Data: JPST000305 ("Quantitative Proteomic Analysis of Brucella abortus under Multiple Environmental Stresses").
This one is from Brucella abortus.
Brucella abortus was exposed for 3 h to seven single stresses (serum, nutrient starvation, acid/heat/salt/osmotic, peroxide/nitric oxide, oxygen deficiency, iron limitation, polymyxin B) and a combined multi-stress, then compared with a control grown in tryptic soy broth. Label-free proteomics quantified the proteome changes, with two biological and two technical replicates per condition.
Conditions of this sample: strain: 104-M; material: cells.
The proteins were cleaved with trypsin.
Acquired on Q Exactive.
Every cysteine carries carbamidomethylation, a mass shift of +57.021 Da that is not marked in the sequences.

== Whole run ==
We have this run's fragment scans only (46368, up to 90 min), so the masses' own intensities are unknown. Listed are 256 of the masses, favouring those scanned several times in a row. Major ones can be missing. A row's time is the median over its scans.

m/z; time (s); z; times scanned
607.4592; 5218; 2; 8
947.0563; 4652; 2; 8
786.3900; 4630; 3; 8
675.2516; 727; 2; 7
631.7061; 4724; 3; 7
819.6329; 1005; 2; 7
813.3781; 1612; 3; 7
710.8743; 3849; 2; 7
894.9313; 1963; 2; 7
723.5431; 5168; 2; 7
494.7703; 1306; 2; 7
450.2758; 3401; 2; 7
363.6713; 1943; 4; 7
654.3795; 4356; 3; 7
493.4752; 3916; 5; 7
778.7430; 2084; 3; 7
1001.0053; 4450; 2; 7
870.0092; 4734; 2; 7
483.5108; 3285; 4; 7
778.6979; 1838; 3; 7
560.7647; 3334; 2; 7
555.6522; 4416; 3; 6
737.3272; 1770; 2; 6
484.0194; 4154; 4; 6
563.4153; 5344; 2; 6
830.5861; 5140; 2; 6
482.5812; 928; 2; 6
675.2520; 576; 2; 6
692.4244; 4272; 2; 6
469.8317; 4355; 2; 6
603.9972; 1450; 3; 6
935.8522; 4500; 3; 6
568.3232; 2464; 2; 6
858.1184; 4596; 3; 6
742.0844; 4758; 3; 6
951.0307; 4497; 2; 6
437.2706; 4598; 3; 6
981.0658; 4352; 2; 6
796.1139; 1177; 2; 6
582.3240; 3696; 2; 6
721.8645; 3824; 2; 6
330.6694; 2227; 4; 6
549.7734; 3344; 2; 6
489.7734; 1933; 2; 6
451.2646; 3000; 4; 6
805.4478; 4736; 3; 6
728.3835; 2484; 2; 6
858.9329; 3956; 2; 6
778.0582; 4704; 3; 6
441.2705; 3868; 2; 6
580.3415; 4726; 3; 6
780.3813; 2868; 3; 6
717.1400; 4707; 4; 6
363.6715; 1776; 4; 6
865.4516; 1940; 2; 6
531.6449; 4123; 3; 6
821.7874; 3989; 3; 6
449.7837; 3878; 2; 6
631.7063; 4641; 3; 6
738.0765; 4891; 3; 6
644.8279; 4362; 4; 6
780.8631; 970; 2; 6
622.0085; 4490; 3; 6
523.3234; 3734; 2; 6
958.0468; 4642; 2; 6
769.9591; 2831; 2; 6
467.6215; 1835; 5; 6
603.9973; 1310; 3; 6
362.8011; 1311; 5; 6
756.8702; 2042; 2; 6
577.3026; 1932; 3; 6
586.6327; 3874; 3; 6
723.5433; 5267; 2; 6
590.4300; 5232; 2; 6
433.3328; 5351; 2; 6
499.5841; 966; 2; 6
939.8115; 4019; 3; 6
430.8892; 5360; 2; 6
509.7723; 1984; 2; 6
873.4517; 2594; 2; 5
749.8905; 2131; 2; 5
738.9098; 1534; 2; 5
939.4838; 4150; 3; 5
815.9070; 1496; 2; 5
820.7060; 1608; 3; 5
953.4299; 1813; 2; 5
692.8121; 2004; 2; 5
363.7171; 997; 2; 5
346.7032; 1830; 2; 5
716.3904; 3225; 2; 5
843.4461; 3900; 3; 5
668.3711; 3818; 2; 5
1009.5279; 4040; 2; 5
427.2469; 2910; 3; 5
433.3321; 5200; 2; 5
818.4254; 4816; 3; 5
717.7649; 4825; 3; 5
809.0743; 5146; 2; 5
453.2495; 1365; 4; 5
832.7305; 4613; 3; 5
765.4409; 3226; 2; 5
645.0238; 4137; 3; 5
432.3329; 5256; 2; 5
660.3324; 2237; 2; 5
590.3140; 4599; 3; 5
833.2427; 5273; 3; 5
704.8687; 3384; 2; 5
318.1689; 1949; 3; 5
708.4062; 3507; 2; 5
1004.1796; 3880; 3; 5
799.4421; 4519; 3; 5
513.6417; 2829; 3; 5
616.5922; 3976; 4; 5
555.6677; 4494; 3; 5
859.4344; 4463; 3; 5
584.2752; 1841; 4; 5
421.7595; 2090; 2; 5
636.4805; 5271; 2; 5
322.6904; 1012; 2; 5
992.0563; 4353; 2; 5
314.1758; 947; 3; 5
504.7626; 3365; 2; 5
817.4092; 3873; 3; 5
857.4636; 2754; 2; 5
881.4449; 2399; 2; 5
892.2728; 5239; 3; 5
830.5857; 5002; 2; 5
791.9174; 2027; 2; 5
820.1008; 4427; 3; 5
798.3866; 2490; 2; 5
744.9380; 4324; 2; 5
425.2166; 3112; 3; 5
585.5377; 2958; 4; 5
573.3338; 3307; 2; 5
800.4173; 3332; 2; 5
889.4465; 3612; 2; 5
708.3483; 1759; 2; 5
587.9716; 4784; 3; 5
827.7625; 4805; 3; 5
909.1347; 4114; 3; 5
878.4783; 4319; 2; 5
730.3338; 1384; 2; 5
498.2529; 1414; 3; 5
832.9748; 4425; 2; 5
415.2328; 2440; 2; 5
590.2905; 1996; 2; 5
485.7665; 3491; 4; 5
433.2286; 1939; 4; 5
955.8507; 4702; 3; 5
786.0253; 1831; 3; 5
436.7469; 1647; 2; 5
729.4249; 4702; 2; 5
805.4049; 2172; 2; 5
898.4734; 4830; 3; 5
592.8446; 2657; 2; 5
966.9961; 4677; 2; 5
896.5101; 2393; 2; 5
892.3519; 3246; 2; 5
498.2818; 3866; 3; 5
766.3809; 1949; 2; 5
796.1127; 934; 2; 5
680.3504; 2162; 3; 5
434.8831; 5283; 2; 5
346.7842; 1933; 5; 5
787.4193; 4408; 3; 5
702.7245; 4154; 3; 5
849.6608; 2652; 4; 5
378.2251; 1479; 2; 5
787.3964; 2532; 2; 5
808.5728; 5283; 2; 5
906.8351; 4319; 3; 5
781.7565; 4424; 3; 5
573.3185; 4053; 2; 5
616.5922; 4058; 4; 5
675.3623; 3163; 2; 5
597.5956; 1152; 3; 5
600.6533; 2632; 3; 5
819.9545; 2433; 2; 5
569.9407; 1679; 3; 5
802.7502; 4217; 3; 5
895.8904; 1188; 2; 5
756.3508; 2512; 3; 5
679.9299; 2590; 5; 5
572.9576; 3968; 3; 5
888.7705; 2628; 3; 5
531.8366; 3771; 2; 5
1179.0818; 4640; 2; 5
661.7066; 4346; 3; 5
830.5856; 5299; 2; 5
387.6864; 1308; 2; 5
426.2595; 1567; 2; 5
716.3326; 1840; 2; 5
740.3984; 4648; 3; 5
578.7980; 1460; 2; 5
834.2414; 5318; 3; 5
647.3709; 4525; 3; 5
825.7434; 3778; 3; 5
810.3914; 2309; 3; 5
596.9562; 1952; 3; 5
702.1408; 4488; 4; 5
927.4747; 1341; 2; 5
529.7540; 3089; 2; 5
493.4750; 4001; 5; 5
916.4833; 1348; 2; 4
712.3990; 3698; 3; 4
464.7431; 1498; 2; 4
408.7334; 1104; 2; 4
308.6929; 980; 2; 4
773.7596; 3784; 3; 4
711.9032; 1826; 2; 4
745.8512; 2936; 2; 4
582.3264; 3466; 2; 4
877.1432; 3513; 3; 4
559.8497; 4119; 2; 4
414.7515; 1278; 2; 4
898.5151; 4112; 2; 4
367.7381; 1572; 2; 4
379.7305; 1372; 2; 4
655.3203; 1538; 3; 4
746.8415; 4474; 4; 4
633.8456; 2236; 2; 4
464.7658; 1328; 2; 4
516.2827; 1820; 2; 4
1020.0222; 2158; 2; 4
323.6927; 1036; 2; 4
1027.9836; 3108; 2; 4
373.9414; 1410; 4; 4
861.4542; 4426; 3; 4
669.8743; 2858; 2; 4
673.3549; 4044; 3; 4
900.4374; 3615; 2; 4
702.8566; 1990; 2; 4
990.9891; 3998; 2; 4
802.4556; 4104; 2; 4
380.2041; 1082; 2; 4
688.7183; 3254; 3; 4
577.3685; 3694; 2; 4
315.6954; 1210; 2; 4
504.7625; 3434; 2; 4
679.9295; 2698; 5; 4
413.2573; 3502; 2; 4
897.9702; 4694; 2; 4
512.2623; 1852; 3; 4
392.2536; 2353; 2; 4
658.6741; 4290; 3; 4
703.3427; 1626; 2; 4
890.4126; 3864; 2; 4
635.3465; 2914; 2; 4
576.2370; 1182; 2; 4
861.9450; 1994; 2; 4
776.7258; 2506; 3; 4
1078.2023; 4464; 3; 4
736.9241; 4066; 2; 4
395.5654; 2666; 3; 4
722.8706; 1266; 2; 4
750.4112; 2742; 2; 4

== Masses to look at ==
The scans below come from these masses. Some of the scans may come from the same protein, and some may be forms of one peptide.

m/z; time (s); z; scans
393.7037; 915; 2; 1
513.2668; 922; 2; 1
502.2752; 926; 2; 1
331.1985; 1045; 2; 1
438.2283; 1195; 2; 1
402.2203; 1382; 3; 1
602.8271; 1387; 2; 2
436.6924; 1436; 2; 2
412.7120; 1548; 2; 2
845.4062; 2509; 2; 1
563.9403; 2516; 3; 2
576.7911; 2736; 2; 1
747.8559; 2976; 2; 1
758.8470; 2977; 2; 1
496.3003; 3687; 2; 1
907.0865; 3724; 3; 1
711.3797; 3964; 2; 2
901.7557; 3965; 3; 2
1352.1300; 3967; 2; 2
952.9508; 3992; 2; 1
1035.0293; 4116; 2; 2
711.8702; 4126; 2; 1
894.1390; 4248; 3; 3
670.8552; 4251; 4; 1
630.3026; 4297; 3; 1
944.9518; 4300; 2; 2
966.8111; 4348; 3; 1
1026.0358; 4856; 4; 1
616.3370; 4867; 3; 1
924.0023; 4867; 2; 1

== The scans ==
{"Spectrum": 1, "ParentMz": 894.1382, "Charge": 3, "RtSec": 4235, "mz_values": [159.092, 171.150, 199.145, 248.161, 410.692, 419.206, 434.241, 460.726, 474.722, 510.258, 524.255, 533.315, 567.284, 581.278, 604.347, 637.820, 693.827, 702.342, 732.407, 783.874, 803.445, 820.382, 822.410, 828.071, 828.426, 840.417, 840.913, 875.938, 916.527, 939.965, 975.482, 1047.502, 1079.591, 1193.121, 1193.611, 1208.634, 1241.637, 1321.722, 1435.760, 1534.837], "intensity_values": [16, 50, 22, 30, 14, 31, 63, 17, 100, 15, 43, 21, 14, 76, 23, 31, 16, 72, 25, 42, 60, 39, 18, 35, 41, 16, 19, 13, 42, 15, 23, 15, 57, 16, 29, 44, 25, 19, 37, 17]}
Ions assigned: y2 +TK 248.161 | y3 +W 434.241 | y4 +V 533.315 | y5 +A 604.347 | y6 +Q 732.407 | y7 +A 803.445 | y8 +L 916.527 | y9 +Y 1079.591 | y10 +E 1208.634 | y11 +L 1321.722 | y12 +N 1435.760 | y13 +V 1534.837 | y22++ 1241.637 | b2 +VV 199.145 | a2 171.150 | immonium W 159.092
Best hit: VVPPGTGICHQVNLEYLAQAVWTK
Probability: 99%
From: Aconitate hydratase (acnA, Q57FS8)

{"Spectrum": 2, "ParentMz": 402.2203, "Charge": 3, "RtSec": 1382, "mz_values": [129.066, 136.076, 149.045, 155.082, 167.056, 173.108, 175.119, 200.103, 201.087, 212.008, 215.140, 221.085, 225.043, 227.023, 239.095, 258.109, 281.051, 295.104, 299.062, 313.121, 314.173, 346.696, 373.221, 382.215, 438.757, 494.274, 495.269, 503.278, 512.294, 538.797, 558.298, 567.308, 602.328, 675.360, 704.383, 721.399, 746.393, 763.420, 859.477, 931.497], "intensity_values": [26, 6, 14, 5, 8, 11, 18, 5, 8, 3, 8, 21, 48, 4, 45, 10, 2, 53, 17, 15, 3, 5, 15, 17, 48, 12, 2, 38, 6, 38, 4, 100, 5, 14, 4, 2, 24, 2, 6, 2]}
Ions assigned: y1 +R 175.119 | y3 +PT 373.221 | y5++ +YR 346.696 | y6 +A 763.420 | y6++ 382.215 | y7++ +I 438.757 | y8++ +E 503.278 | y9++ +A 538.797 | y10++ +G 567.308 | b2 +AG 129.066 | b3 +A 200.103 | y4-NH3 512.294 | y5-NH3 675.360 | y6-NH3 746.393 | y7-NH3 859.477 | y8-H2O++ 494.274 | y10-H2O++ 558.298 | internal AE 201.087 | internal GAE 258.109 | internal AEI 314.173 | immonium Y 136.076
Best hit: AGAEIAYRPTR
Probability: 99%
From: Aconitate hydratase (acnA, Q57FS8)

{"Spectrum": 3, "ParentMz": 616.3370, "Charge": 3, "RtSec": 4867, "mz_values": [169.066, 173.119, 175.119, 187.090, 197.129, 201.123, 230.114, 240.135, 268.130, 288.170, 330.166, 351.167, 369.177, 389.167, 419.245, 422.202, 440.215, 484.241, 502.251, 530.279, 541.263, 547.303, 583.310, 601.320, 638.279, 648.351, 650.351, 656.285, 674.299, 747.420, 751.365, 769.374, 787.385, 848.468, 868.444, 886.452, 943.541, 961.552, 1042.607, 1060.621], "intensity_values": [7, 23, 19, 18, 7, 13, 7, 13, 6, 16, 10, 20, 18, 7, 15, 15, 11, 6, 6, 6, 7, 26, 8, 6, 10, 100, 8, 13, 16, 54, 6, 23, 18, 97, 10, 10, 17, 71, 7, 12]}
Ions assigned: y1 +R 175.119 | y3 +ML 419.245 | y4 +Q 547.303 | y5 +T 648.351 | y6 +V 747.420 | y7 +T 848.468 | y8 +L 961.552 | y9 +V 1060.621 | b7 674.299 | b8 +L 787.385 | b9 +V 886.452 | y4-NH3 530.279 | y8-H2O 943.541 | y9-H2O 1042.607 | b3-H2O 268.130 | b4-H2O 369.177 | b5-H2O 440.215 | b6-H2O 541.263 | b7-H2O 656.285 | b8-H2O 769.374 | b9-H2O 868.444 | internal VT 201.123 | internal TQ 230.114 | internal TDL 330.166 | internal TATD 389.167
Best hit: EGVTATDLVLTVTQMLR
Probability: 99%
From: Aconitate hydratase (acnA, Q57FS8)

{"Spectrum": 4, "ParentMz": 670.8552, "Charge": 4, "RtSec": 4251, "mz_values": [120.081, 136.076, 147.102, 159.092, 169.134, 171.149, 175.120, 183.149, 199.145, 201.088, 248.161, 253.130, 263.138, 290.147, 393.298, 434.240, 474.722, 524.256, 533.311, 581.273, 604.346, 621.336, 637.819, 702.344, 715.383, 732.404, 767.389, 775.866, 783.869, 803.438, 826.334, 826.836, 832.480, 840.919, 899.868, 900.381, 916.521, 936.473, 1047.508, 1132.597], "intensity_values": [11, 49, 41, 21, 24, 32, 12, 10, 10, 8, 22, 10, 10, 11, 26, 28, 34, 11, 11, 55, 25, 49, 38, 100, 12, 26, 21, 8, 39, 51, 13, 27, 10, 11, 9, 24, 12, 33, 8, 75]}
The same neutral mass as scan 1, at another charge and at about the same time. Shared peaks include scan 1's b2, y2, y3, y4, y5, y6, y7 and y8.
Ions assigned: y2 +TK 248.161 | y3 +W 434.240 | y4 +V 533.311 | y5 +A 604.346 | y6 +Q 732.404 | y7 +A 803.438 | y8 +L 916.521 | b2 +VV 199.145 | y6-NH3 715.383 | a2 171.149 | immonium Y 136.076 | immonium W 159.092
Best hit: VVPPGTGICHQVNLEYLAQAVWTK
Probability: 90%
From: Aconitate hydratase (acnA, Q57FS8)
Further peaks fit a co-eluting peptide: AEDAPIGLIPVDSLYSPVR, 3+, precursor 671.36. Ions: y1 175.120 | b2 201.088 | y5 621.336 | b8 767.389 | y8 936.473 | y10 1132.597

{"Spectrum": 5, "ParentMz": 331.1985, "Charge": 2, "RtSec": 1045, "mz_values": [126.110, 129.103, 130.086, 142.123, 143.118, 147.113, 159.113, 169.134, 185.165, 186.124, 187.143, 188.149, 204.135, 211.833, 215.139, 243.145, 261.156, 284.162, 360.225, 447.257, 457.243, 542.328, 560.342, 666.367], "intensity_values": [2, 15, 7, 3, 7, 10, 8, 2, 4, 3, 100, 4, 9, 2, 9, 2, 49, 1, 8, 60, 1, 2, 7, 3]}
Ions assigned: y1 +K 147.113 | y2 +G 204.135 | y3 +G 261.156 | y4 +V 360.225 | y5 +S 447.257 | y6 +L 560.342 | b2 +TL 215.139 | y1-H2O 129.103 | y1-NH3 130.086 | y2-H2O 186.124 | y3-H2O 243.145 | y6-H2O 542.328 | b3-H2O 284.162 | a2 187.143
Best hit: TLSVGGK
Probability: 99%
From: Aconitate hydratase (acnA, Q57FS8)

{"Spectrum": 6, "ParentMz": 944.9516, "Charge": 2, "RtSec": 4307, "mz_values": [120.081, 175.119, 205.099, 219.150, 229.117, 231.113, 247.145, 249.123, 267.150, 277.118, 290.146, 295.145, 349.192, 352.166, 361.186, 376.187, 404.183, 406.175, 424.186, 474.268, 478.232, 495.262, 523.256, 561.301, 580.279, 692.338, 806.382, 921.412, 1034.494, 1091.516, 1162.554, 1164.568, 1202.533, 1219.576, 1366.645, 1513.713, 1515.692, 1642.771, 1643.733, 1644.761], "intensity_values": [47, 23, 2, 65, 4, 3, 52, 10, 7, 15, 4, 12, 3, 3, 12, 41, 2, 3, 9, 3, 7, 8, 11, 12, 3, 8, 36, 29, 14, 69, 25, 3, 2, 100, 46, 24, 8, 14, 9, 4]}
Ions assigned: y1 +R 175.119 | y2 +D 290.146 | y3 +A 361.186 | y4 +L 474.268 | y5 +S 561.301 | y6 +M 692.338 | y7 +N 806.382 | y8 +D 921.412 | y9 +L 1034.494 | y10 +G 1091.516 | y11 +A 1162.554 | y12 +G 1219.576 | y13 +F 1366.645 | y14 +F 1513.713 | b2 +FV 247.145 | b3 +E 376.187 | b4 +F 523.256 | a2 219.150 | a4 495.262 | internal FG 205.099 | internal VE 229.117 | internal EF-CO 249.123 | internal FF-CO 267.150 | internal EF 277.118 | internal FF 295.145 | internal FFG 352.166 | internal EFF-H2O 406.175 | internal EFF 424.186 | immonium F 120.081
Best hit: FVEFFGAGLDNMSLADR
Probability: 99%
From: Aconitate hydratase (acnA, Q57FS8)

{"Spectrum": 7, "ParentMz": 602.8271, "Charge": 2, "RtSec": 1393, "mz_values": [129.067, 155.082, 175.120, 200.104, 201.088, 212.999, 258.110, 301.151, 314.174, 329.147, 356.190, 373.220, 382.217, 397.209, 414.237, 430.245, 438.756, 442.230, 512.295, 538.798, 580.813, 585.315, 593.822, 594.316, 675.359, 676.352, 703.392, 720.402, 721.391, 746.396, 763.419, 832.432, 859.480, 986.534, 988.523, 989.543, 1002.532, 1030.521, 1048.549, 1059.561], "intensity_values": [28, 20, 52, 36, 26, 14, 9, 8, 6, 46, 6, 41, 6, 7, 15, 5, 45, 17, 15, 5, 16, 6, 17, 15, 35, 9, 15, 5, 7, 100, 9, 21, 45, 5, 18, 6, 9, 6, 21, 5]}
The same neutral mass as scan 2, at another charge and at about the same time. Recurring here: that scan's b2, b3, y1, y3, y6, y6++, y7++ and y9++.
Ions assigned: y1 +R 175.120 | y3 +PT 373.220 | y6 +AYR 763.419 | y6++ 382.217 | y7++ +I 438.756 | y9++ +AE 538.798 | b2 +AG 129.067 | b3 +A 200.104 | b4 +E 329.147 | b5 +I 442.230 | b8 +AYR 832.432 | b10 +PT 1030.521 | y3-NH3 356.190 | y4-NH3 512.295 | y5-NH3 675.359 | y6-NH3 746.396 | y7-NH3 859.480 | y7-NH3++ 430.245 | y8-NH3 988.523 | y9-NH3 1059.561 | a4 301.151 | a5 414.237 | prec-H2O++ 593.822 | prec-NH3++ 594.316 | internal AE 201.088 | internal GAE 258.110 | internal AEI 314.174
Best hit: AGAEIAYRPTR
Probability: 99%
From: Aconitate hydratase (acnA, Q57FS8)

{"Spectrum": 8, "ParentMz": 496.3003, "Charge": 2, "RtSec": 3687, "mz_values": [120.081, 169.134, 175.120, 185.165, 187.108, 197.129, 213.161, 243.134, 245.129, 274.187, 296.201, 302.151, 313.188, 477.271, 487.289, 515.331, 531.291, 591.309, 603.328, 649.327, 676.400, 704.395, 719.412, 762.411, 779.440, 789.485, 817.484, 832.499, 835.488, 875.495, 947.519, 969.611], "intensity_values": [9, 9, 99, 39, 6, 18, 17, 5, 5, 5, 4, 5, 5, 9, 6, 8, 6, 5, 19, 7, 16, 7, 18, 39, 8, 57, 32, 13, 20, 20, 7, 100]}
Ions assigned: y1 +R 175.120 | y4 +NLL 515.331 | y6 +LE[+21.9819] 779.440 | b2 +VL 213.161 | b4 +LE[+21.9819] 477.271 | b5 +N 591.309 | b6 +L 704.395 | b7 +L 817.484 | y5-NH3 649.327 | y6-NH3 762.411 | y7-NH3 875.495 | a2 185.165 | a6 676.400 | a7 789.485 | prec-H2O++ 487.289
Best hit: VLLENLLR + a sodium ion in place of a proton (+21.982 Da) (site open)
Probability: 90%
From: Aconitate hydratase (acnA, Q57FS8)

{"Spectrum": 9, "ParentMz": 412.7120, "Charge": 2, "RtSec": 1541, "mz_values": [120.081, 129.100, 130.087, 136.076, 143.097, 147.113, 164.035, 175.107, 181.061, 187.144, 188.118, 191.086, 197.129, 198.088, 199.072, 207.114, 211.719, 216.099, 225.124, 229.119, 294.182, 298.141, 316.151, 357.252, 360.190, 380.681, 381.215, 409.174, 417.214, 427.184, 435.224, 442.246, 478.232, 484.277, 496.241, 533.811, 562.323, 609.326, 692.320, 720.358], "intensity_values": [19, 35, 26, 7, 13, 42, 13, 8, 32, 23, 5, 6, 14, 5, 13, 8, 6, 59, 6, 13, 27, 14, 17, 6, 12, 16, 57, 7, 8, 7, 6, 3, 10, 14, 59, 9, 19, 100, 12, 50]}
Ions assigned: y1 +K 147.113 | y2 +F 294.182 | y3 +S 381.215 | y4 +D 496.241 | y5 +I 609.326 | b2 +SQ 216.099 | y1-NH3 130.087 | y4-H2O 478.232 | y6-NH3 720.358 | y6-H2O++ 360.190 | b2-H2O 198.088 | b2-NH3 199.072 | b4-NH3 427.184 | internal ID 229.119 | internal IDS-H2O 298.141 | internal IDS 316.151 | immonium F 120.081
Best hit: SQIDSFK
Probability: 99%
From: Aconitate hydratase (acnA, Q57FS8)

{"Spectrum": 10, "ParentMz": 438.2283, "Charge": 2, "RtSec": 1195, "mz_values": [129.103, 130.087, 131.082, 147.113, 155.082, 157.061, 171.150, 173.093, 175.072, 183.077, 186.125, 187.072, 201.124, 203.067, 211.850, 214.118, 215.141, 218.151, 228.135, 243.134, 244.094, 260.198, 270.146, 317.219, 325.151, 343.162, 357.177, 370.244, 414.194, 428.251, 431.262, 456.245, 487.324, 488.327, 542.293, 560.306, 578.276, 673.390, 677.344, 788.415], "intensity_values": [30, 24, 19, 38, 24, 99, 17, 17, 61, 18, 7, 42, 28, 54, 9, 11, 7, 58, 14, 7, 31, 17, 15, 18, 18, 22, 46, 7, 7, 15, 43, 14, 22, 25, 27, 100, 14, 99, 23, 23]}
Ions assigned: y1 +K 147.113 | y2 +A 218.151 | y3 +V 317.219 | y4 +N 431.262 | y5 +E 560.306 | y6 +I 673.390 | y7 +D 788.415 | b2 +SD 203.067 | y1-H2O 129.103 | y1-NH3 130.087 | y2-NH3 201.124 | y5-H2O 542.293 | a2 175.072 | internal NV-CO 186.125 | internal NV 214.118 | internal IE-CO 215.141 | internal IE 243.134 | internal EN 244.094 | internal ENV-H2O 325.151 | internal ENV 343.162 | internal IEN 357.177 | internal IENV 456.245
Best hit: SDIENVAK
Probability: 99%
From: Aconitate hydratase (acnA, Q57FS8)

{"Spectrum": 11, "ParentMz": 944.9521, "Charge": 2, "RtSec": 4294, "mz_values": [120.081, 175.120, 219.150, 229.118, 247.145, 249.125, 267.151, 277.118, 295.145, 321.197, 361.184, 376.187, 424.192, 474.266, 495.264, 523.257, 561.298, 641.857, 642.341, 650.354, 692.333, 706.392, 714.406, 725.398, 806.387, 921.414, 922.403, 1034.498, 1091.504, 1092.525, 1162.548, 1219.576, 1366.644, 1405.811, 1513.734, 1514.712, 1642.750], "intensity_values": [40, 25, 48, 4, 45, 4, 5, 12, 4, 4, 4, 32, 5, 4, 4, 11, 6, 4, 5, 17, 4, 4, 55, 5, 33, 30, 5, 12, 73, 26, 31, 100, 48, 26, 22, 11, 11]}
Same precursor as scan 6 and at about the same time. Shared peaks include that scan's y7, y8, y9, y10, y11, y12, y13 and y14.
Ions assigned: y1 +R 175.120 | y3 +AD 361.184 | y4 +L 474.266 | y5 +S 561.298 | y6 +M 692.333 | y7 +N 806.387 | y8 +D 921.414 | y9 +L 1034.498 | y10 +G 1091.504 | y11 +A 1162.548 | y12 +G 1219.576 | y13 +F 1366.644 | y14 +F 1513.734 | y15 +E 1642.750 | b2 +FV 247.145 | b3 +E 376.187 | b4 +F 523.257 | a2 219.150 | a4 495.264 | internal VE 229.118 | internal EF-CO 249.125 | internal FF-CO 267.151 | internal EF 277.118 | internal FF 295.145 | immonium F 120.081
Best hit: FVEFFGAGLDNMSLADR
Probability: 99%
From: Aconitate hydratase (acnA, Q57FS8)

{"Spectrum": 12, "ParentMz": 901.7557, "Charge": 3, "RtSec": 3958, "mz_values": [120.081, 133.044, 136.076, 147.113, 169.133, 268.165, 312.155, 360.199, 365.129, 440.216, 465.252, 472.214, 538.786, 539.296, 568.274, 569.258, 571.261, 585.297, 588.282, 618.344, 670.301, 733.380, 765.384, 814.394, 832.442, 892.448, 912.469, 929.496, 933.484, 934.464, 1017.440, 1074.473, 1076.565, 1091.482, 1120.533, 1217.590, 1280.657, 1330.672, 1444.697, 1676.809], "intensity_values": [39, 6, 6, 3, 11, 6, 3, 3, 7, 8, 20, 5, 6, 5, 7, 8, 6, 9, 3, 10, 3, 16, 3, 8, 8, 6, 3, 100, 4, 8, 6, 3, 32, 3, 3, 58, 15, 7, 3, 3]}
Ions assigned: y1 +K 147.113 | y5 618.344 | y6 +D 733.380 | y7 +V 832.442 | y8 +P 929.496 | y8++ 465.252 | y9 +F 1076.565 | y9++ 538.786 | y11 +GF 1280.657 | b6 588.282 | b11 1091.482 | y8-NH3 912.469 | b3-H2O 268.165 | b5-NH3 440.216 | b6-NH3 571.261 | b10-NH3 1017.440 | internal PVD 312.155 | internal CGF 365.129 | internal PVDQE 569.258 | immonium F 120.081 | immonium C(cam) 133.044 | immonium Y 136.076
Best hit: ATIGNMGPEYGATCGFFPVDQETLK
Probability: 90%
From: Aconitate hydratase (acnA, Q57FS8)

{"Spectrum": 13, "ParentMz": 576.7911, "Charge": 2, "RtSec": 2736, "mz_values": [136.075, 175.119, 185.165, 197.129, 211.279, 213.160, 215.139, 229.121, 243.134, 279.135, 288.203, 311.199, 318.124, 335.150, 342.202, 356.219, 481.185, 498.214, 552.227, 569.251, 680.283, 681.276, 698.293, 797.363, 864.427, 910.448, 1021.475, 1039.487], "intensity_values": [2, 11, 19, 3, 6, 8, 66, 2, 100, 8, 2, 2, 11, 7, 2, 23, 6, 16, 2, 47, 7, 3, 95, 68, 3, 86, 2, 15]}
Ions assigned: y1 +R 175.119 | y2 +C 335.150 | y3 +Y 498.214 | y4 +A 569.251 | y5 +E 698.293 | y6 +V 797.363 | y7 +L 910.448 | y8 +E 1039.487 | b2 +LE 243.134 | b3 +L 356.219 | y2-NH3 318.124 | y3-NH3 481.185 | y4-NH3 552.227 | y5-H2O 680.283 | y8-H2O 1021.475 | a2 215.139 | internal LV-CO 185.165 | internal LV 213.160 | internal ELV 342.202 | immonium Y 136.075
Best hit: LELVEAYCR
Probability: 99%
From: Aconitate hydratase (acnA, Q57FS8)

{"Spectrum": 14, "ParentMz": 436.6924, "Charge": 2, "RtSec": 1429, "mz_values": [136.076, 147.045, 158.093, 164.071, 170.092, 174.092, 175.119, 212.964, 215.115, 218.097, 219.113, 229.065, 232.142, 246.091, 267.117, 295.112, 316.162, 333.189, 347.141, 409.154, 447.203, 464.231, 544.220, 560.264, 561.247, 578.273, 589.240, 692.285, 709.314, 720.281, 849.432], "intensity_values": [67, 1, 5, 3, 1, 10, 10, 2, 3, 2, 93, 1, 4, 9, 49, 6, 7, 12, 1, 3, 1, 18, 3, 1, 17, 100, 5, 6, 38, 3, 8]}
Ions assigned: y1 +R 175.119 | y2 +G 232.142 | y3 +T 333.189 | y4 +M 464.231 | y5 +N 578.273 | y6 +M 709.314 | b2 +YM 295.112 | b3 +N 409.154 | y1-NH3 158.093 | y2-NH3 215.115 | y3-NH3 316.162 | y4-NH3 447.203 | y5-H2O 560.264 | y5-NH3 561.247 | y6-NH3 692.285 | a2 267.117 | internal MN-CO 218.097 | internal MN 246.091 | internal NMT 347.141 | immonium Y 136.076
Best hit: YMNMTGR
Probability: 99%
From: Aconitate hydratase (acnA, Q57FS8)

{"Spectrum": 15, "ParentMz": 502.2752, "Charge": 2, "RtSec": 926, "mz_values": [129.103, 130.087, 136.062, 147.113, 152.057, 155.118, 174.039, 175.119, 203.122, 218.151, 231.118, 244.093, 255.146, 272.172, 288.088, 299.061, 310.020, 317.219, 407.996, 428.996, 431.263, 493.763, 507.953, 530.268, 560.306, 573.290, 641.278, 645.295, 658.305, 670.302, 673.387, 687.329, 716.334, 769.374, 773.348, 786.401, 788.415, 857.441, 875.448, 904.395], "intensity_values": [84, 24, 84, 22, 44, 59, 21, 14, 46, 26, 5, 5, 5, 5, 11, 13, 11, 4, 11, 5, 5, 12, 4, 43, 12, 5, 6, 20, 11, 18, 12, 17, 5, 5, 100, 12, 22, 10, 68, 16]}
Against scan 10, this peptide measures about 128.09 Da heavier. Shared peaks include that scan's y1, y2, y3, y4, y5, y6 and y7.
Ions assigned: y1 +K 147.113 | y2 +A 218.151 | y3 +V 317.219 | y4 +N 431.263 | y5 +E 560.306 | y6 +I 673.387 | y7 +D 788.415 | y8 +S 875.448 | b5 573.290 | b6 +N 687.329 | b7 +V 786.401 | b8 +A 857.441 | y1-H2O 129.103 | y1-NH3 130.087 | b6-NH3 670.302 | b7-NH3 769.374 | prec-NH3++ 493.763
Best hit: KSDIENVAK
Probability: 99%
From: Aconitate hydratase (acnA, Q57FS8)

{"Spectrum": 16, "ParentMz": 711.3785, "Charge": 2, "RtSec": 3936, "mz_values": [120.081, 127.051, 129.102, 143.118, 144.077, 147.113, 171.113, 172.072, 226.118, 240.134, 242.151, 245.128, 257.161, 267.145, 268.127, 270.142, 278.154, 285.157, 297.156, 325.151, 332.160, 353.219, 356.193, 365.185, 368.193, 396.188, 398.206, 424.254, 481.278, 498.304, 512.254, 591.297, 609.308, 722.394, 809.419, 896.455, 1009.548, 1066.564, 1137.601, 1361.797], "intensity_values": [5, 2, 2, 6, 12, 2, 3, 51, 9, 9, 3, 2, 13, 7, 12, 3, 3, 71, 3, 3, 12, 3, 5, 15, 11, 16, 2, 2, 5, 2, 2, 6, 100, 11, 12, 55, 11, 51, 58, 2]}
Ions assigned: y1 +K 147.113 | y2 +M 278.154 | y3 +S 365.185 | y4 +F 512.254 | y5 +P 609.308 | y6 +L 722.394 | y7 +S 809.419 | y8 +S 896.455 | y9 +I 1009.548 | y10 +G 1066.564 | y11 +A 1137.601 | b2 +NG 172.072 | b3 +L 285.157 | b4 +A 356.193 | y1-H2O 129.102 | y5-H2O 591.297 | b3-H2O 267.145 | b3-NH3 268.127 | b5-NH3 396.188 | a2 144.077 | a3 257.161 | internal GL-CO 143.118 | internal GL 171.113 | internal GLA 242.151 | internal PF 245.128 | internal PFS 332.160 | immonium F 120.081
Best hit: NGLAGISSLPFSMK
Probability: 99%
From: Aconitate hydratase (acnA, Q57FS8)

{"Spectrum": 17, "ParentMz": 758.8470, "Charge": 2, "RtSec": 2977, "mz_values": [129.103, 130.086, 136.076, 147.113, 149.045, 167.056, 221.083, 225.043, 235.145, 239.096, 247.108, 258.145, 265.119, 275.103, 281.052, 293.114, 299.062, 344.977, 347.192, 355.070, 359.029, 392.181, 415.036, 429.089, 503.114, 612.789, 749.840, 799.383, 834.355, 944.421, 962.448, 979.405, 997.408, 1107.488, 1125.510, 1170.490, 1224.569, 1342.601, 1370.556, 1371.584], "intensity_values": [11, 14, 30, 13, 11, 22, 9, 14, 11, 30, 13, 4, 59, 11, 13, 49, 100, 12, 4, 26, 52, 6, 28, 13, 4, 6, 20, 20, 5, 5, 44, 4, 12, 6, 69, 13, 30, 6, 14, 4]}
Ions assigned: y1 +K 147.113 | y3 +AE 347.192 | y7 799.383 | y8 +Y 962.448 | y9 +Y 1125.510 | y10 +V 1224.569 | y10++ 612.789 | b2 +EY 293.114 | b3 +V 392.181 | b9 1170.490 | b11 +AE 1370.556 | y1-H2O 129.103 | y1-NH3 130.086 | y2-H2O 258.145 | y8-H2O 944.421 | y9-H2O 1107.488 | b2-H2O 275.103 | a2 265.119 | prec-H2O++ 749.840 | immonium Y 136.076
Best hit: EYVYYSLTEAEK and a sodium ion in place of a proton (+21.982 Da), position not fixed by the fragments
Probability: 90%
From: Aconitate hydratase (acnA, Q57FS8)

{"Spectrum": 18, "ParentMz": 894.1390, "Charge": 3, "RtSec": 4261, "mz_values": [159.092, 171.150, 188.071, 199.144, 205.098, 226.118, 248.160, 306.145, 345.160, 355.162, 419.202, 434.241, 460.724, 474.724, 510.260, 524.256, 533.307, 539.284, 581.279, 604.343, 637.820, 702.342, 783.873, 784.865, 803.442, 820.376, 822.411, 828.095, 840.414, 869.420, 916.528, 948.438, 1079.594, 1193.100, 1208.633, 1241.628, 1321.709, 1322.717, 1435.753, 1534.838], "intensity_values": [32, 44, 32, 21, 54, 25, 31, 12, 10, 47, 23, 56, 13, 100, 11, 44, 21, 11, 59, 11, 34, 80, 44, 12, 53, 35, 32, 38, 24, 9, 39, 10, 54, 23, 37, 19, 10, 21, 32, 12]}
Same precursor as scan 1 and at about the same time. Recurring here: that scan's y7, y8, y9, y10, y11, y12, y13 and y22++.
Ions assigned: y2 +TK 248.160 | y3 +W 434.241 | y4 +V 533.307 | y5 +A 604.343 | y7 +AQ 803.442 | y8 +L 916.528 | y9 +Y 1079.594 | y10 +E 1208.633 | y11 +L 1321.709 | y12 +N 1435.753 | y13 +V 1534.838 | y21++ 1193.100 | y22++ +P 1241.628 | b2 +VV 199.144 | a2 171.150 | immonium W 159.092
Best hit: VVPPGTGICHQVNLEYLAQAVWTK
Probability: 99%
From: Aconitate hydratase (acnA, Q57FS8)

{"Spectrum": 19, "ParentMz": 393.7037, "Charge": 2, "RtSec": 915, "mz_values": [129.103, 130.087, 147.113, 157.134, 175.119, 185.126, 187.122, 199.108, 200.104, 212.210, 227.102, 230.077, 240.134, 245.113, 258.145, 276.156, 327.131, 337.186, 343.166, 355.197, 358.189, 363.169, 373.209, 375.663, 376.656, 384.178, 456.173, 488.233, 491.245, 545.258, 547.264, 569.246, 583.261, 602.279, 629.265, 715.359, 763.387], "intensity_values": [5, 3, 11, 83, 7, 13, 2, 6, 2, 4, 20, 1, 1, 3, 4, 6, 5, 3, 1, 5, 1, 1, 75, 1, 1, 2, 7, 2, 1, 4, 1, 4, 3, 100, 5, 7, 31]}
Ions assigned: y1 +K 147.113 | y2 +E 276.156 | y3 +P 373.209 | y4 +D 488.233 | y5 +G 545.258 | y6 +G 602.279 | y7 +L 715.359 | y7++ 358.189 | b2 +AL 185.126 | y1-H2O 129.103 | y1-NH3 130.087 | y2-H2O 258.145 | y3-H2O 355.197 | a2 157.134 | internal PE-CO 199.108 | internal PE 227.102 | internal GGD 230.077 | internal GGDP 327.131
Best hit: ALGGDPEK
Probability: 99%
From: Aconitate hydratase (acnA, Q57FS8)

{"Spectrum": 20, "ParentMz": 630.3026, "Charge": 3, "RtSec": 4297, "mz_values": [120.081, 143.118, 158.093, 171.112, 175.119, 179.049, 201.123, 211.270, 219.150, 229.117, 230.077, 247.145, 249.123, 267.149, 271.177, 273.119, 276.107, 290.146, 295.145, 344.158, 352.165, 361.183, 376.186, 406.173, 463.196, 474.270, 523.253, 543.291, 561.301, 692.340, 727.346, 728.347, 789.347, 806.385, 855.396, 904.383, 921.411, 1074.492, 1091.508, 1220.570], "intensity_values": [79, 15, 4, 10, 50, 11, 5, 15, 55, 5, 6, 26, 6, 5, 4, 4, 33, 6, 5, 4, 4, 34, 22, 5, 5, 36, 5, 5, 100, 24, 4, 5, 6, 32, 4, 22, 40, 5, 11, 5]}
Same neutral mass as scan 6, in a different charge state and at about the same time. Shared peaks include scan 6's y2, y3, y4, y5, y6, y7, y8 and y10.
Ions assigned: y1 +R 175.119 | y2 +D 290.146 | y3 +A 361.183 | y4 +L 474.270 | y5 +S 561.301 | y6 +M 692.340 | y7 +N 806.385 | y8 +D 921.411 | y10 +GL 1091.508 | b2 +FV 247.145 | b3 +E 376.186 | b4 +F 523.253 | b6 +FG 727.346 | y1-NH3 158.093 | y2-NH3 273.119 | y3-NH3 344.158 | y5-H2O 543.291 | y8-NH3 904.383 | y10-NH3 1074.492 | a2 219.150 | internal GL-CO 143.118 | internal GL 171.112 | internal SL 201.123 | internal VE 229.117 | internal DN 230.077 | internal FF-CO 267.149 | internal FF 295.145 | internal FFG 352.165 | immonium F 120.081
Best hit: FVEFFGAGLDNMSLADR
Probability: 99%
From: Aconitate hydratase (acnA, Q57FS8)

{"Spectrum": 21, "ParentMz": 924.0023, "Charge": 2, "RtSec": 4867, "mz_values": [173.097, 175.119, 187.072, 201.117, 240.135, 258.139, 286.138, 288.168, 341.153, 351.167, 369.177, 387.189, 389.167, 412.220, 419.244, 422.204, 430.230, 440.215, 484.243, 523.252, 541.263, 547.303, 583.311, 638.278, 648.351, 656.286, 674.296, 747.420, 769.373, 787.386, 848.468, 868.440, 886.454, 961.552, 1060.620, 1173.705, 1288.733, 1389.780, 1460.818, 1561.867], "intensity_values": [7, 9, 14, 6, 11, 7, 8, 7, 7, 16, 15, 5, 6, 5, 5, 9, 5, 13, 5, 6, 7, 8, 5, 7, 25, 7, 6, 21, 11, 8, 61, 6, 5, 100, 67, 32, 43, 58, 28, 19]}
The same neutral mass as scan 3, in a different charge state and at about the same time. Recurring here: scan 3's y1, y3, y4, y5, y6, y7, y8 and y9.
Ions assigned: y1 +R 175.119 | y3 +ML 419.244 | y4 +Q 547.303 | y5 +T 648.351 | y6 +V 747.420 | y7 +T 848.468 | y8 +L 961.552 | y9 +V 1060.620 | y10 +L 1173.705 | y11 +D 1288.733 | y12 +T 1389.780 | y13 +A 1460.818 | y14 +T 1561.867 | b2 +EG 187.072 | b3 +V 286.138 | b4 +T 387.189 | b7 +ATD 674.296 | b8 +L 787.386 | b9 +V 886.454 | b4-H2O 369.177 | b5-H2O 440.215 | b6-H2O 541.263 | b7-H2O 656.286 | b8-H2O 769.373 | b9-H2O 868.440 | internal TATD 389.167 | internal TVTQ 430.230
Best hit: EGVTATDLVLTVTQMLR
Probability: 99%
From: Aconitate hydratase (acnA, Q57FS8)

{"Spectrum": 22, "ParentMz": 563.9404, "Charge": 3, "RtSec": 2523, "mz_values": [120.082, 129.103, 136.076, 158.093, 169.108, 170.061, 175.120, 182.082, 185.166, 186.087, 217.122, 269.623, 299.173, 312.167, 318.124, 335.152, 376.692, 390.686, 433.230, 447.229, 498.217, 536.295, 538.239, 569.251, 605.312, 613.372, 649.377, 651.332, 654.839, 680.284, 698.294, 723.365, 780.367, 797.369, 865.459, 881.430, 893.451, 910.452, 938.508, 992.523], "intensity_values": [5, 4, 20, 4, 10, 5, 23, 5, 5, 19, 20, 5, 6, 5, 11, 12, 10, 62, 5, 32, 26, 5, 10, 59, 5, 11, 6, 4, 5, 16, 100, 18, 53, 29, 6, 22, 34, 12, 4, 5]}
Against scan 13, this peptide measures about 537.23 Da heavier. Recurring here: that scan's y1, y2, y3, y4, y5, y6 and y7. Moved by the same mass: scan 13's b2 to 780.367 (b6 here), b3 to 893.451 (b7 here).
Ions assigned: y1 +R 175.120 | y2 +C 335.152 | y3 +Y 498.217 | y4 +A 569.251 | y5 +E 698.294 | y6 +V 797.369 | y7 +L 910.452 | y10++ +RLE 654.839 | y11++ +H 723.365 | b4 538.239 | b4++ 269.623 | b5 +L 651.332 | b6 +E 780.367 | b6++ 390.686 | b7 +L 893.451 | b7++ 447.229 | b8 +V 992.523 | y1-NH3 158.093 | y2-NH3 318.124 | y5-H2O 680.284 | a7 865.459 | internal EHRL 536.295 | immonium Y 136.076
Best hit: DEHRLELVEAYCR
Probability: 99%
From: Aconitate hydratase (acnA, Q57FS8)

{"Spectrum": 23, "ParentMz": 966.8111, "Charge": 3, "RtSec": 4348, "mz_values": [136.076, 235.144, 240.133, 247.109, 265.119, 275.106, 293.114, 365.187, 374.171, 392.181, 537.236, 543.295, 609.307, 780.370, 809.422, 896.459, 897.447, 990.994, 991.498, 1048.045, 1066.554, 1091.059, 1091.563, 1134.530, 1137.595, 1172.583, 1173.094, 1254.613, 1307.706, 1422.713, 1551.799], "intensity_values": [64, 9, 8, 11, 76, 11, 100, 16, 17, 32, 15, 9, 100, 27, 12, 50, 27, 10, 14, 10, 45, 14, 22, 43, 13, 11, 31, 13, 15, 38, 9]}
Relative to scan 16, the neutral mass is about 1476.67 Da heavier. Shared peaks include that scan's y3, y5, y7, y8, y10 and y11.
Ions assigned: y3 +SMK 365.187 | y5 +PF 609.307 | y7 +SL 809.422 | y8 +S 896.459 | y10 +GI 1066.554 | y11 +A 1137.595 | y13 +GL 1307.706 | y14 +N[+0.9840] 1422.713 | y19++ 990.994 | y21++ +SL 1091.059 | y22++ +Y 1172.583 | b2 +EY 293.114 | b3 +V 392.181 | b2-H2O 275.106 | b3-H2O 374.171 | b4-H2O 537.236 | a2 265.119 | immonium Y 136.076 | y19++ M+1 991.498 | y21++ M+1 1091.563
Best hit: EYVYYSLTEAEKN[+0.9840]GLAGISSLPFSMK
Probability: 95%
From: Aconitate hydratase (acnA, Q57FS8)

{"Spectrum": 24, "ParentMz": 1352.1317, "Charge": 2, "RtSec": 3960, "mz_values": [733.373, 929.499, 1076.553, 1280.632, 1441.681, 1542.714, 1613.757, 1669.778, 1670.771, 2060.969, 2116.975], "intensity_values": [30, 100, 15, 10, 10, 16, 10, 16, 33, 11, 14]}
Same neutral mass as scan 12, in a different charge state and at about the same time. Shared peaks include that scan's y6, y8, y9 and y11.
Ions assigned: y6 733.373 | y8 +PV 929.499 | y9 +F 1076.553 | y11 +GF 1280.632 | y15 1669.778
Best hit: ATIGNMGPEYGATCGFFPVDQETLK
Probability: 60%
From: Aconitate hydratase (acnA, Q57FS8), if the peptide is right

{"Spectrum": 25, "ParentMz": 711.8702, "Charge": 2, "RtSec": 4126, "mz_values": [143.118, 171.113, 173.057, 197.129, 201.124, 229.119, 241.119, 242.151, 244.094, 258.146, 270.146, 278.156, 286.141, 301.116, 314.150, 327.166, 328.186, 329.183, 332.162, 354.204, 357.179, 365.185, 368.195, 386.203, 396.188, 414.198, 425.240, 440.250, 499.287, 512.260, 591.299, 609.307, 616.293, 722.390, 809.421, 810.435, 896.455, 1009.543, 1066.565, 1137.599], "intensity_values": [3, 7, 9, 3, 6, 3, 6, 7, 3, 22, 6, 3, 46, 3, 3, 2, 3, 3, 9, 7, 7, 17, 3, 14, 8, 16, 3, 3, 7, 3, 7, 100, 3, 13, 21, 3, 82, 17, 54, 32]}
Compared with scan 16, this peptide measures about 0.98 Da heavier. Recurring here: that scan's y4, y5, y6, y7, y8, y9, y10 and y11. Moved by the same mass: that scan's b2 to 173.057, b3 to 286.141, b4 to 357.179.
Ions assigned: y2 +MK 278.156 | y3 +S 365.185 | y4 +F 512.260 | y5 +P 609.307 | y6 +L 722.390 | y7 +S 809.421 | y8 +S 896.455 | y9 +I 1009.543 | y10 +G 1066.565 | y11 +A 1137.599 | b2 +N[+0.9840]G 173.057 | b3 +L 286.141 | b4 +A 357.179 | b5 +G 414.198 | y5-H2O 591.299 | b5-H2O 396.188 | a3 258.146 | a4 329.183 | a5 386.203 | internal GL-CO 143.118 | internal GL 171.113 | internal IS 201.124 | internal GLA 242.151 | internal PFS-H2O 314.150 | internal PFS 332.162
Best hit: N[+0.9840]GLAGISSLPFSMK
Probability: 98%
From: Aconitate hydratase (acnA, Q57FS8)

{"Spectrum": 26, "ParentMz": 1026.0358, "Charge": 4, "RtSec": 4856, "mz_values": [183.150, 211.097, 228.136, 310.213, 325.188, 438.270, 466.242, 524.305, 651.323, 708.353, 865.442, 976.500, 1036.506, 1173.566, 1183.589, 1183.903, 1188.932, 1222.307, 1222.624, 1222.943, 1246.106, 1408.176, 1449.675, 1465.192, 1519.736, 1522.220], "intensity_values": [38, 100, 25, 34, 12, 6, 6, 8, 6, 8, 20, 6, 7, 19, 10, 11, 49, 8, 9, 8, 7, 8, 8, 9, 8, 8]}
Ions assigned: y3 +YQR 466.242 | y8 1036.506 | y9 +H 1173.566 | y10++ +Q 651.323 | y12 +AF 1519.736 | y14++ +PL 865.442 | y31+++ 1188.932 | b2 +IN 228.136 | b3 +P 325.188 | b4 +L 438.270 | internal PLV 310.213 | internal PVDLV 524.305
Best hit: INPLVPVDLVIDHSVIVDDFGNPLAFQHNVDLEYQR
Probability: 90%
From: Aconitate hydratase (acnA, Q57FS8)

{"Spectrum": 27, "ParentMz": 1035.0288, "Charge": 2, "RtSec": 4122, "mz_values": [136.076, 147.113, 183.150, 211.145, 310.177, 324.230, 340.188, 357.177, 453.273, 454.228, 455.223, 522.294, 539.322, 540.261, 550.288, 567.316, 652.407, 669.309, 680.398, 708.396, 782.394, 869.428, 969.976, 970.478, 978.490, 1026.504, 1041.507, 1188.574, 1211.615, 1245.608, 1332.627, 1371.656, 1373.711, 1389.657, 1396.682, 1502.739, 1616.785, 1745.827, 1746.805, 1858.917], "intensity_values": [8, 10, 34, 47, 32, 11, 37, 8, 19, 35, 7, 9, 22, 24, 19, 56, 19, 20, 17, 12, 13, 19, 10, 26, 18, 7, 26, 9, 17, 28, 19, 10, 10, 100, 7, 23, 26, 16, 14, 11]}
Ions assigned: y1 +K 147.113 | y2 +Y 310.177 | y4 +TE 540.261 | y5 +E 669.309 | y6 +L 782.394 | y7 +S 869.428 | y8 +T 970.478 | y9 +A 1041.507 | y10 +F 1188.574 | y11 +G 1245.608 | y12 +S 1332.627 | y13 +G 1389.657 | y14 +I 1502.739 | y15 +N 1616.785 | y16 +E 1745.827 | y17 +L 1858.917 | y18++ +P 978.490 | b2 +IP 211.145 | b3 +L 324.230 | b4 +E 453.273 | b5 +N 567.316 | b6 +I 680.398 | y13-H2O 1371.656 | y18-NH3++ 969.976 | b5-NH3 550.288 | a2 183.150 | a5 539.322 | a6 652.407 | prec-NH3++ 1026.504 | internal PLE 340.188 | internal LEN 357.177 | internal PLEN 454.228 | immonium Y 136.076
Best hit: IPLENIGSGFATSLETEYK
Probability: 99%
From: Aconitate hydratase (acnA, Q57FS8)

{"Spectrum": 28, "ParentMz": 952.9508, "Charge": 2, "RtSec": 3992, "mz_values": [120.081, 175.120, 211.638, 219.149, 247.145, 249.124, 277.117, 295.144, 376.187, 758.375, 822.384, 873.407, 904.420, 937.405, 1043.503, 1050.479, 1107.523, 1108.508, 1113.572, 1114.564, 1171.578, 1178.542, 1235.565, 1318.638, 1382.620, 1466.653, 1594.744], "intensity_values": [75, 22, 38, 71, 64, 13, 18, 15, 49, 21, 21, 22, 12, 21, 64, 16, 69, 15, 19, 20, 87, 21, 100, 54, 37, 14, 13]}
Against scan 11, this peptide measures about 16.00 Da heavier. Recurring here: that scan's b2, b3 and y1. Moved by the same mass: that scan's y7 to 822.384, y8 to 937.405, y9 to 1050.479, y10 to 1107.523, y11 to 1178.542.
Ions assigned: y1 +R 175.120 | y7 822.384 | y8 +D 937.405 | y9 +L 1050.479 | y10 +G 1107.523 | y11 +A 1178.542 | y12 +G 1235.565 | y13 +F 1382.620 | b2 +FV 247.145 | b3 +E 376.187 | y7-CH4SO 758.375 | y8-CH4SO 873.407 | y12-CH4SO 1171.578 | y13-CH4SO 1318.638 | y15-CH4SO 1594.744 | a2 219.149 | internal EF-CO 249.124 | internal EF 277.117 | internal FF 295.144 | immonium F 120.081
Best hit: FVEFFGAGLDNM[+15.9949]SLADR
Probability: 99%
From: Aconitate hydratase (acnA, Q57FS8)

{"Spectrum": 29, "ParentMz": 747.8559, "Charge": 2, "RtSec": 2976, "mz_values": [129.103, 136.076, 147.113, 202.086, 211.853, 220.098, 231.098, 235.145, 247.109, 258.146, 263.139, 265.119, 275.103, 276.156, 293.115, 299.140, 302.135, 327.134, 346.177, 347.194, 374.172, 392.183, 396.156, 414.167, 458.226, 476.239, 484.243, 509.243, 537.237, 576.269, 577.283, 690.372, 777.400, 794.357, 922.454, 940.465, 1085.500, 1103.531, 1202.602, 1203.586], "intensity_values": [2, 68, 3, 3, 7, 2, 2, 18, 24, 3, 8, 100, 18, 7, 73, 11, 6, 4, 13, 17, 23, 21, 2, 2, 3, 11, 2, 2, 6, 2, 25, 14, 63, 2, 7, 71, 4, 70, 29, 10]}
Against scan 17, this peptide measures about 21.98 Da lighter. The peaks in common include that scan's b2, b3, y1 and y3. Shifted by that mass: scan 17's y7 to 777.400, y8 to 940.465, y9 to 1103.531, y10 to 1202.602.
Ions assigned: y1 +K 147.113 | y2 +E 276.156 | y3 +A 347.194 | y4 +E 476.239 | y5 +T 577.283 | y6 +L 690.372 | y7 +S 777.400 | y8 +Y 940.465 | y9 +Y 1103.531 | y10 +V 1202.602 | b2 +EY 293.115 | b3 +V 392.183 | y1-H2O 129.103 | y2-H2O 258.146 | y4-H2O 458.226 | y8-H2O 922.454 | b2-H2O 275.103 | b3-H2O 374.172 | b4-H2O 537.237 | a2 265.119 | internal TE 231.098 | internal YV-CO 235.145 | internal YV 263.139 | internal YY-CO 299.140 | internal TEA 302.135 | internal YY 327.134 | internal YYS-H2O 396.156 | internal YYS 414.167 | immonium Y 136.076
Best hit: EYVYYSLTEAEK
Probability: 99%
From: Aconitate hydratase (acnA, Q57FS8)

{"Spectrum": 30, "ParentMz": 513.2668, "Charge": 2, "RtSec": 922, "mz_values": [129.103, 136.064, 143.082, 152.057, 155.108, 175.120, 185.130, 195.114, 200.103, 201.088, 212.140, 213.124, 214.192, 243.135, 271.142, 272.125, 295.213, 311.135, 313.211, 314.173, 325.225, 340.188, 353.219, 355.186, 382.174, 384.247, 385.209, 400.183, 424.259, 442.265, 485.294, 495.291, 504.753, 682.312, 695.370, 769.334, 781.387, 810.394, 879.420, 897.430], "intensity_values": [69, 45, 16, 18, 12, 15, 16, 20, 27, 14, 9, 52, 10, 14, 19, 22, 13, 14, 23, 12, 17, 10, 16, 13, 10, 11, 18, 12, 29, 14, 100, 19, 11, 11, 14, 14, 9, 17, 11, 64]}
Ions assigned: y6 695.370 | y7 +D 810.394 | y8 +S 897.430 | b8 879.420 | y1-H2O 129.103 | prec-NH3++ 504.753
Best hit: KSDIENVAK, carrying a sodium ion in place of a proton (+21.982 Da) at an undetermined site
Probability: 40%
From: Aconitate hydratase (acnA, Q57FS8), if the peptide is right

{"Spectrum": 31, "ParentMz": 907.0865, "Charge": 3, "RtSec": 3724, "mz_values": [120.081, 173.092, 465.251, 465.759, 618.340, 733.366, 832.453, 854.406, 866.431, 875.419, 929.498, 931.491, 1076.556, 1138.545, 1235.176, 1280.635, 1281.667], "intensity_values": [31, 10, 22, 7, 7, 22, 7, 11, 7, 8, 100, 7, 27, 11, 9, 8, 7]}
Compared with scan 12, this peptide measures about 15.99 Da heavier. Recurring here: that scan's y5, y6, y7, y8, y8++, y9 and y11.
Ions assigned: y5 618.340 | y6 +D 733.366 | y7 +V 832.453 | y8 +P 929.498 | y8++ 465.251 | y9 +F 1076.556 | y11 +GF 1280.635 | b2 +AT 173.092 | immonium F 120.081
Best hit: ATIGNM[+15.9949]GPEYGATCGFFPVDQETLK
Probability: 90%
From: Aconitate hydratase (acnA, Q57FS8)

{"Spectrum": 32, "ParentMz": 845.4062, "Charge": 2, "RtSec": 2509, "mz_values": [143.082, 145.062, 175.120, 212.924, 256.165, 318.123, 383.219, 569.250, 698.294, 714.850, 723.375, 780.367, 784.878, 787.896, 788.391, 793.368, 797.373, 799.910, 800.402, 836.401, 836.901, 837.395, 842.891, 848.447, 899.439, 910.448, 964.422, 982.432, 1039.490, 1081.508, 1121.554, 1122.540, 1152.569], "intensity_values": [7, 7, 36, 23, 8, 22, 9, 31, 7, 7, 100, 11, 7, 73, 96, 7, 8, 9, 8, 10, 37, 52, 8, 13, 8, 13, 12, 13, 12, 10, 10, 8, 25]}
The same neutral mass as scan 22, in a different charge state and at about the same time. The peaks in common include scan 22's b6, y1, y4, y5, y6, y7 and y11++.
Ions assigned: y1 +R 175.120 | y4 +AYC 569.250 | y5 +E 698.294 | y6 +V 797.373 | y7 +L 910.448 | y8 +E 1039.490 | y9 +L 1152.569 | y11++ +HR 723.375 | y12++ +E 787.896 | b6 780.367 | b9 +LVE 1121.554 | y2-NH3 318.123 | y11-NH3++ 714.850 | prec-H2O++ 836.401 | prec-NH3++ 836.901 | y12++ M+1 788.391 | prec-NH3++ M+1 837.395
Best hit: DEHRLELVEAYCR
Probability: 99%
From: Aconitate hydratase (acnA, Q57FS8)

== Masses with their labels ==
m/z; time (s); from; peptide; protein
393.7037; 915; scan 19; ALGGDPEK; acnA
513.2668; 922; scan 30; KSDIENVAK plus a sodium ion in place of a proton (+21.982 Da), site not determined (only a guess); acnA, if the peptide is right
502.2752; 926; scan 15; KSDIENVAK; acnA
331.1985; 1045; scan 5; TLSVGGK; acnA
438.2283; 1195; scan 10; SDIENVAK; acnA
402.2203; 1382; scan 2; AGAEIAYRPTR; acnA
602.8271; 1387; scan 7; AGAEIAYRPTR; acnA
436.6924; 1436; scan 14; YMNMTGR; acnA
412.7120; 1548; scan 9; SQIDSFK; acnA
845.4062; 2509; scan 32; DEHRLELVEAYCR; acnA
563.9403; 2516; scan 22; DEHRLELVEAYCR; acnA
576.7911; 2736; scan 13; LELVEAYCR; acnA
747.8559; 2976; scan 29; EYVYYSLTEAEK; acnA
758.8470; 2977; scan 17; EYVYYSLTEAEK, carrying a sodium ion in place of a proton (+21.982 Da) at an undetermined site; acnA
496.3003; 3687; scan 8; VLLENLLR + a sodium ion in place of a proton (+21.982 Da) (site open); acnA
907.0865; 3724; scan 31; ATIGNM[+15.9949]GPEYGATCGFFPVDQETLK; acnA
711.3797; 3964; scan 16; NGLAGISSLPFSMK; acnA
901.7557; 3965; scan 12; ATIGNMGPEYGATCGFFPVDQETLK; acnA
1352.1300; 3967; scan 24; ATIGNMGPEYGATCGFFPVDQETLK (uncertain); acnA, if the peptide is right
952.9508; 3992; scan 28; FVEFFGAGLDNM[+15.9949]SLADR; acnA
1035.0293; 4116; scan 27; IPLENIGSGFATSLETEYK; acnA
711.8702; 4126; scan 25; N[+0.9840]GLAGISSLPFSMK; acnA
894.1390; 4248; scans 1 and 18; VVPPGTGICHQVNLEYLAQAVWTK; acnA
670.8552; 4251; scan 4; VVPPGTGICHQVNLEYLAQAVWTK; acnA
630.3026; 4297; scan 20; FVEFFGAGLDNMSLADR; acnA
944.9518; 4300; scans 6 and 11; FVEFFGAGLDNMSLADR; acnA
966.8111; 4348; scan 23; EYVYYSLTEAEKN[+0.9840]GLAGISSLPFSMK; acnA
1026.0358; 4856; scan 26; INPLVPVDLVIDHSVIVDDFGNPLAFQHNVDLEYQR; acnA
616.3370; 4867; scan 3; EGVTATDLVLTVTQMLR; acnA
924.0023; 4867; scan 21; EGVTATDLVLTVTQMLR; acnA

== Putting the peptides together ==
- Scans 1, 2, 3, 4, 5, 6, 7, 8, 9, 10, 11, 12, 13, 14, 15, 16, 17, 18, 19, 20, 21, 22, 23, 25, 26, 27, 28, 29, 31 and 32: 19 peptides of Aconitate hydratase (acnA, Q57FS8). These scans cover residues 2-8, 12-52, 61-69, 77-87, 111-154, 174-197, 262-278, 286-347 and 387-405 of its 895 residues. Scans 24 and 30 may belong here too.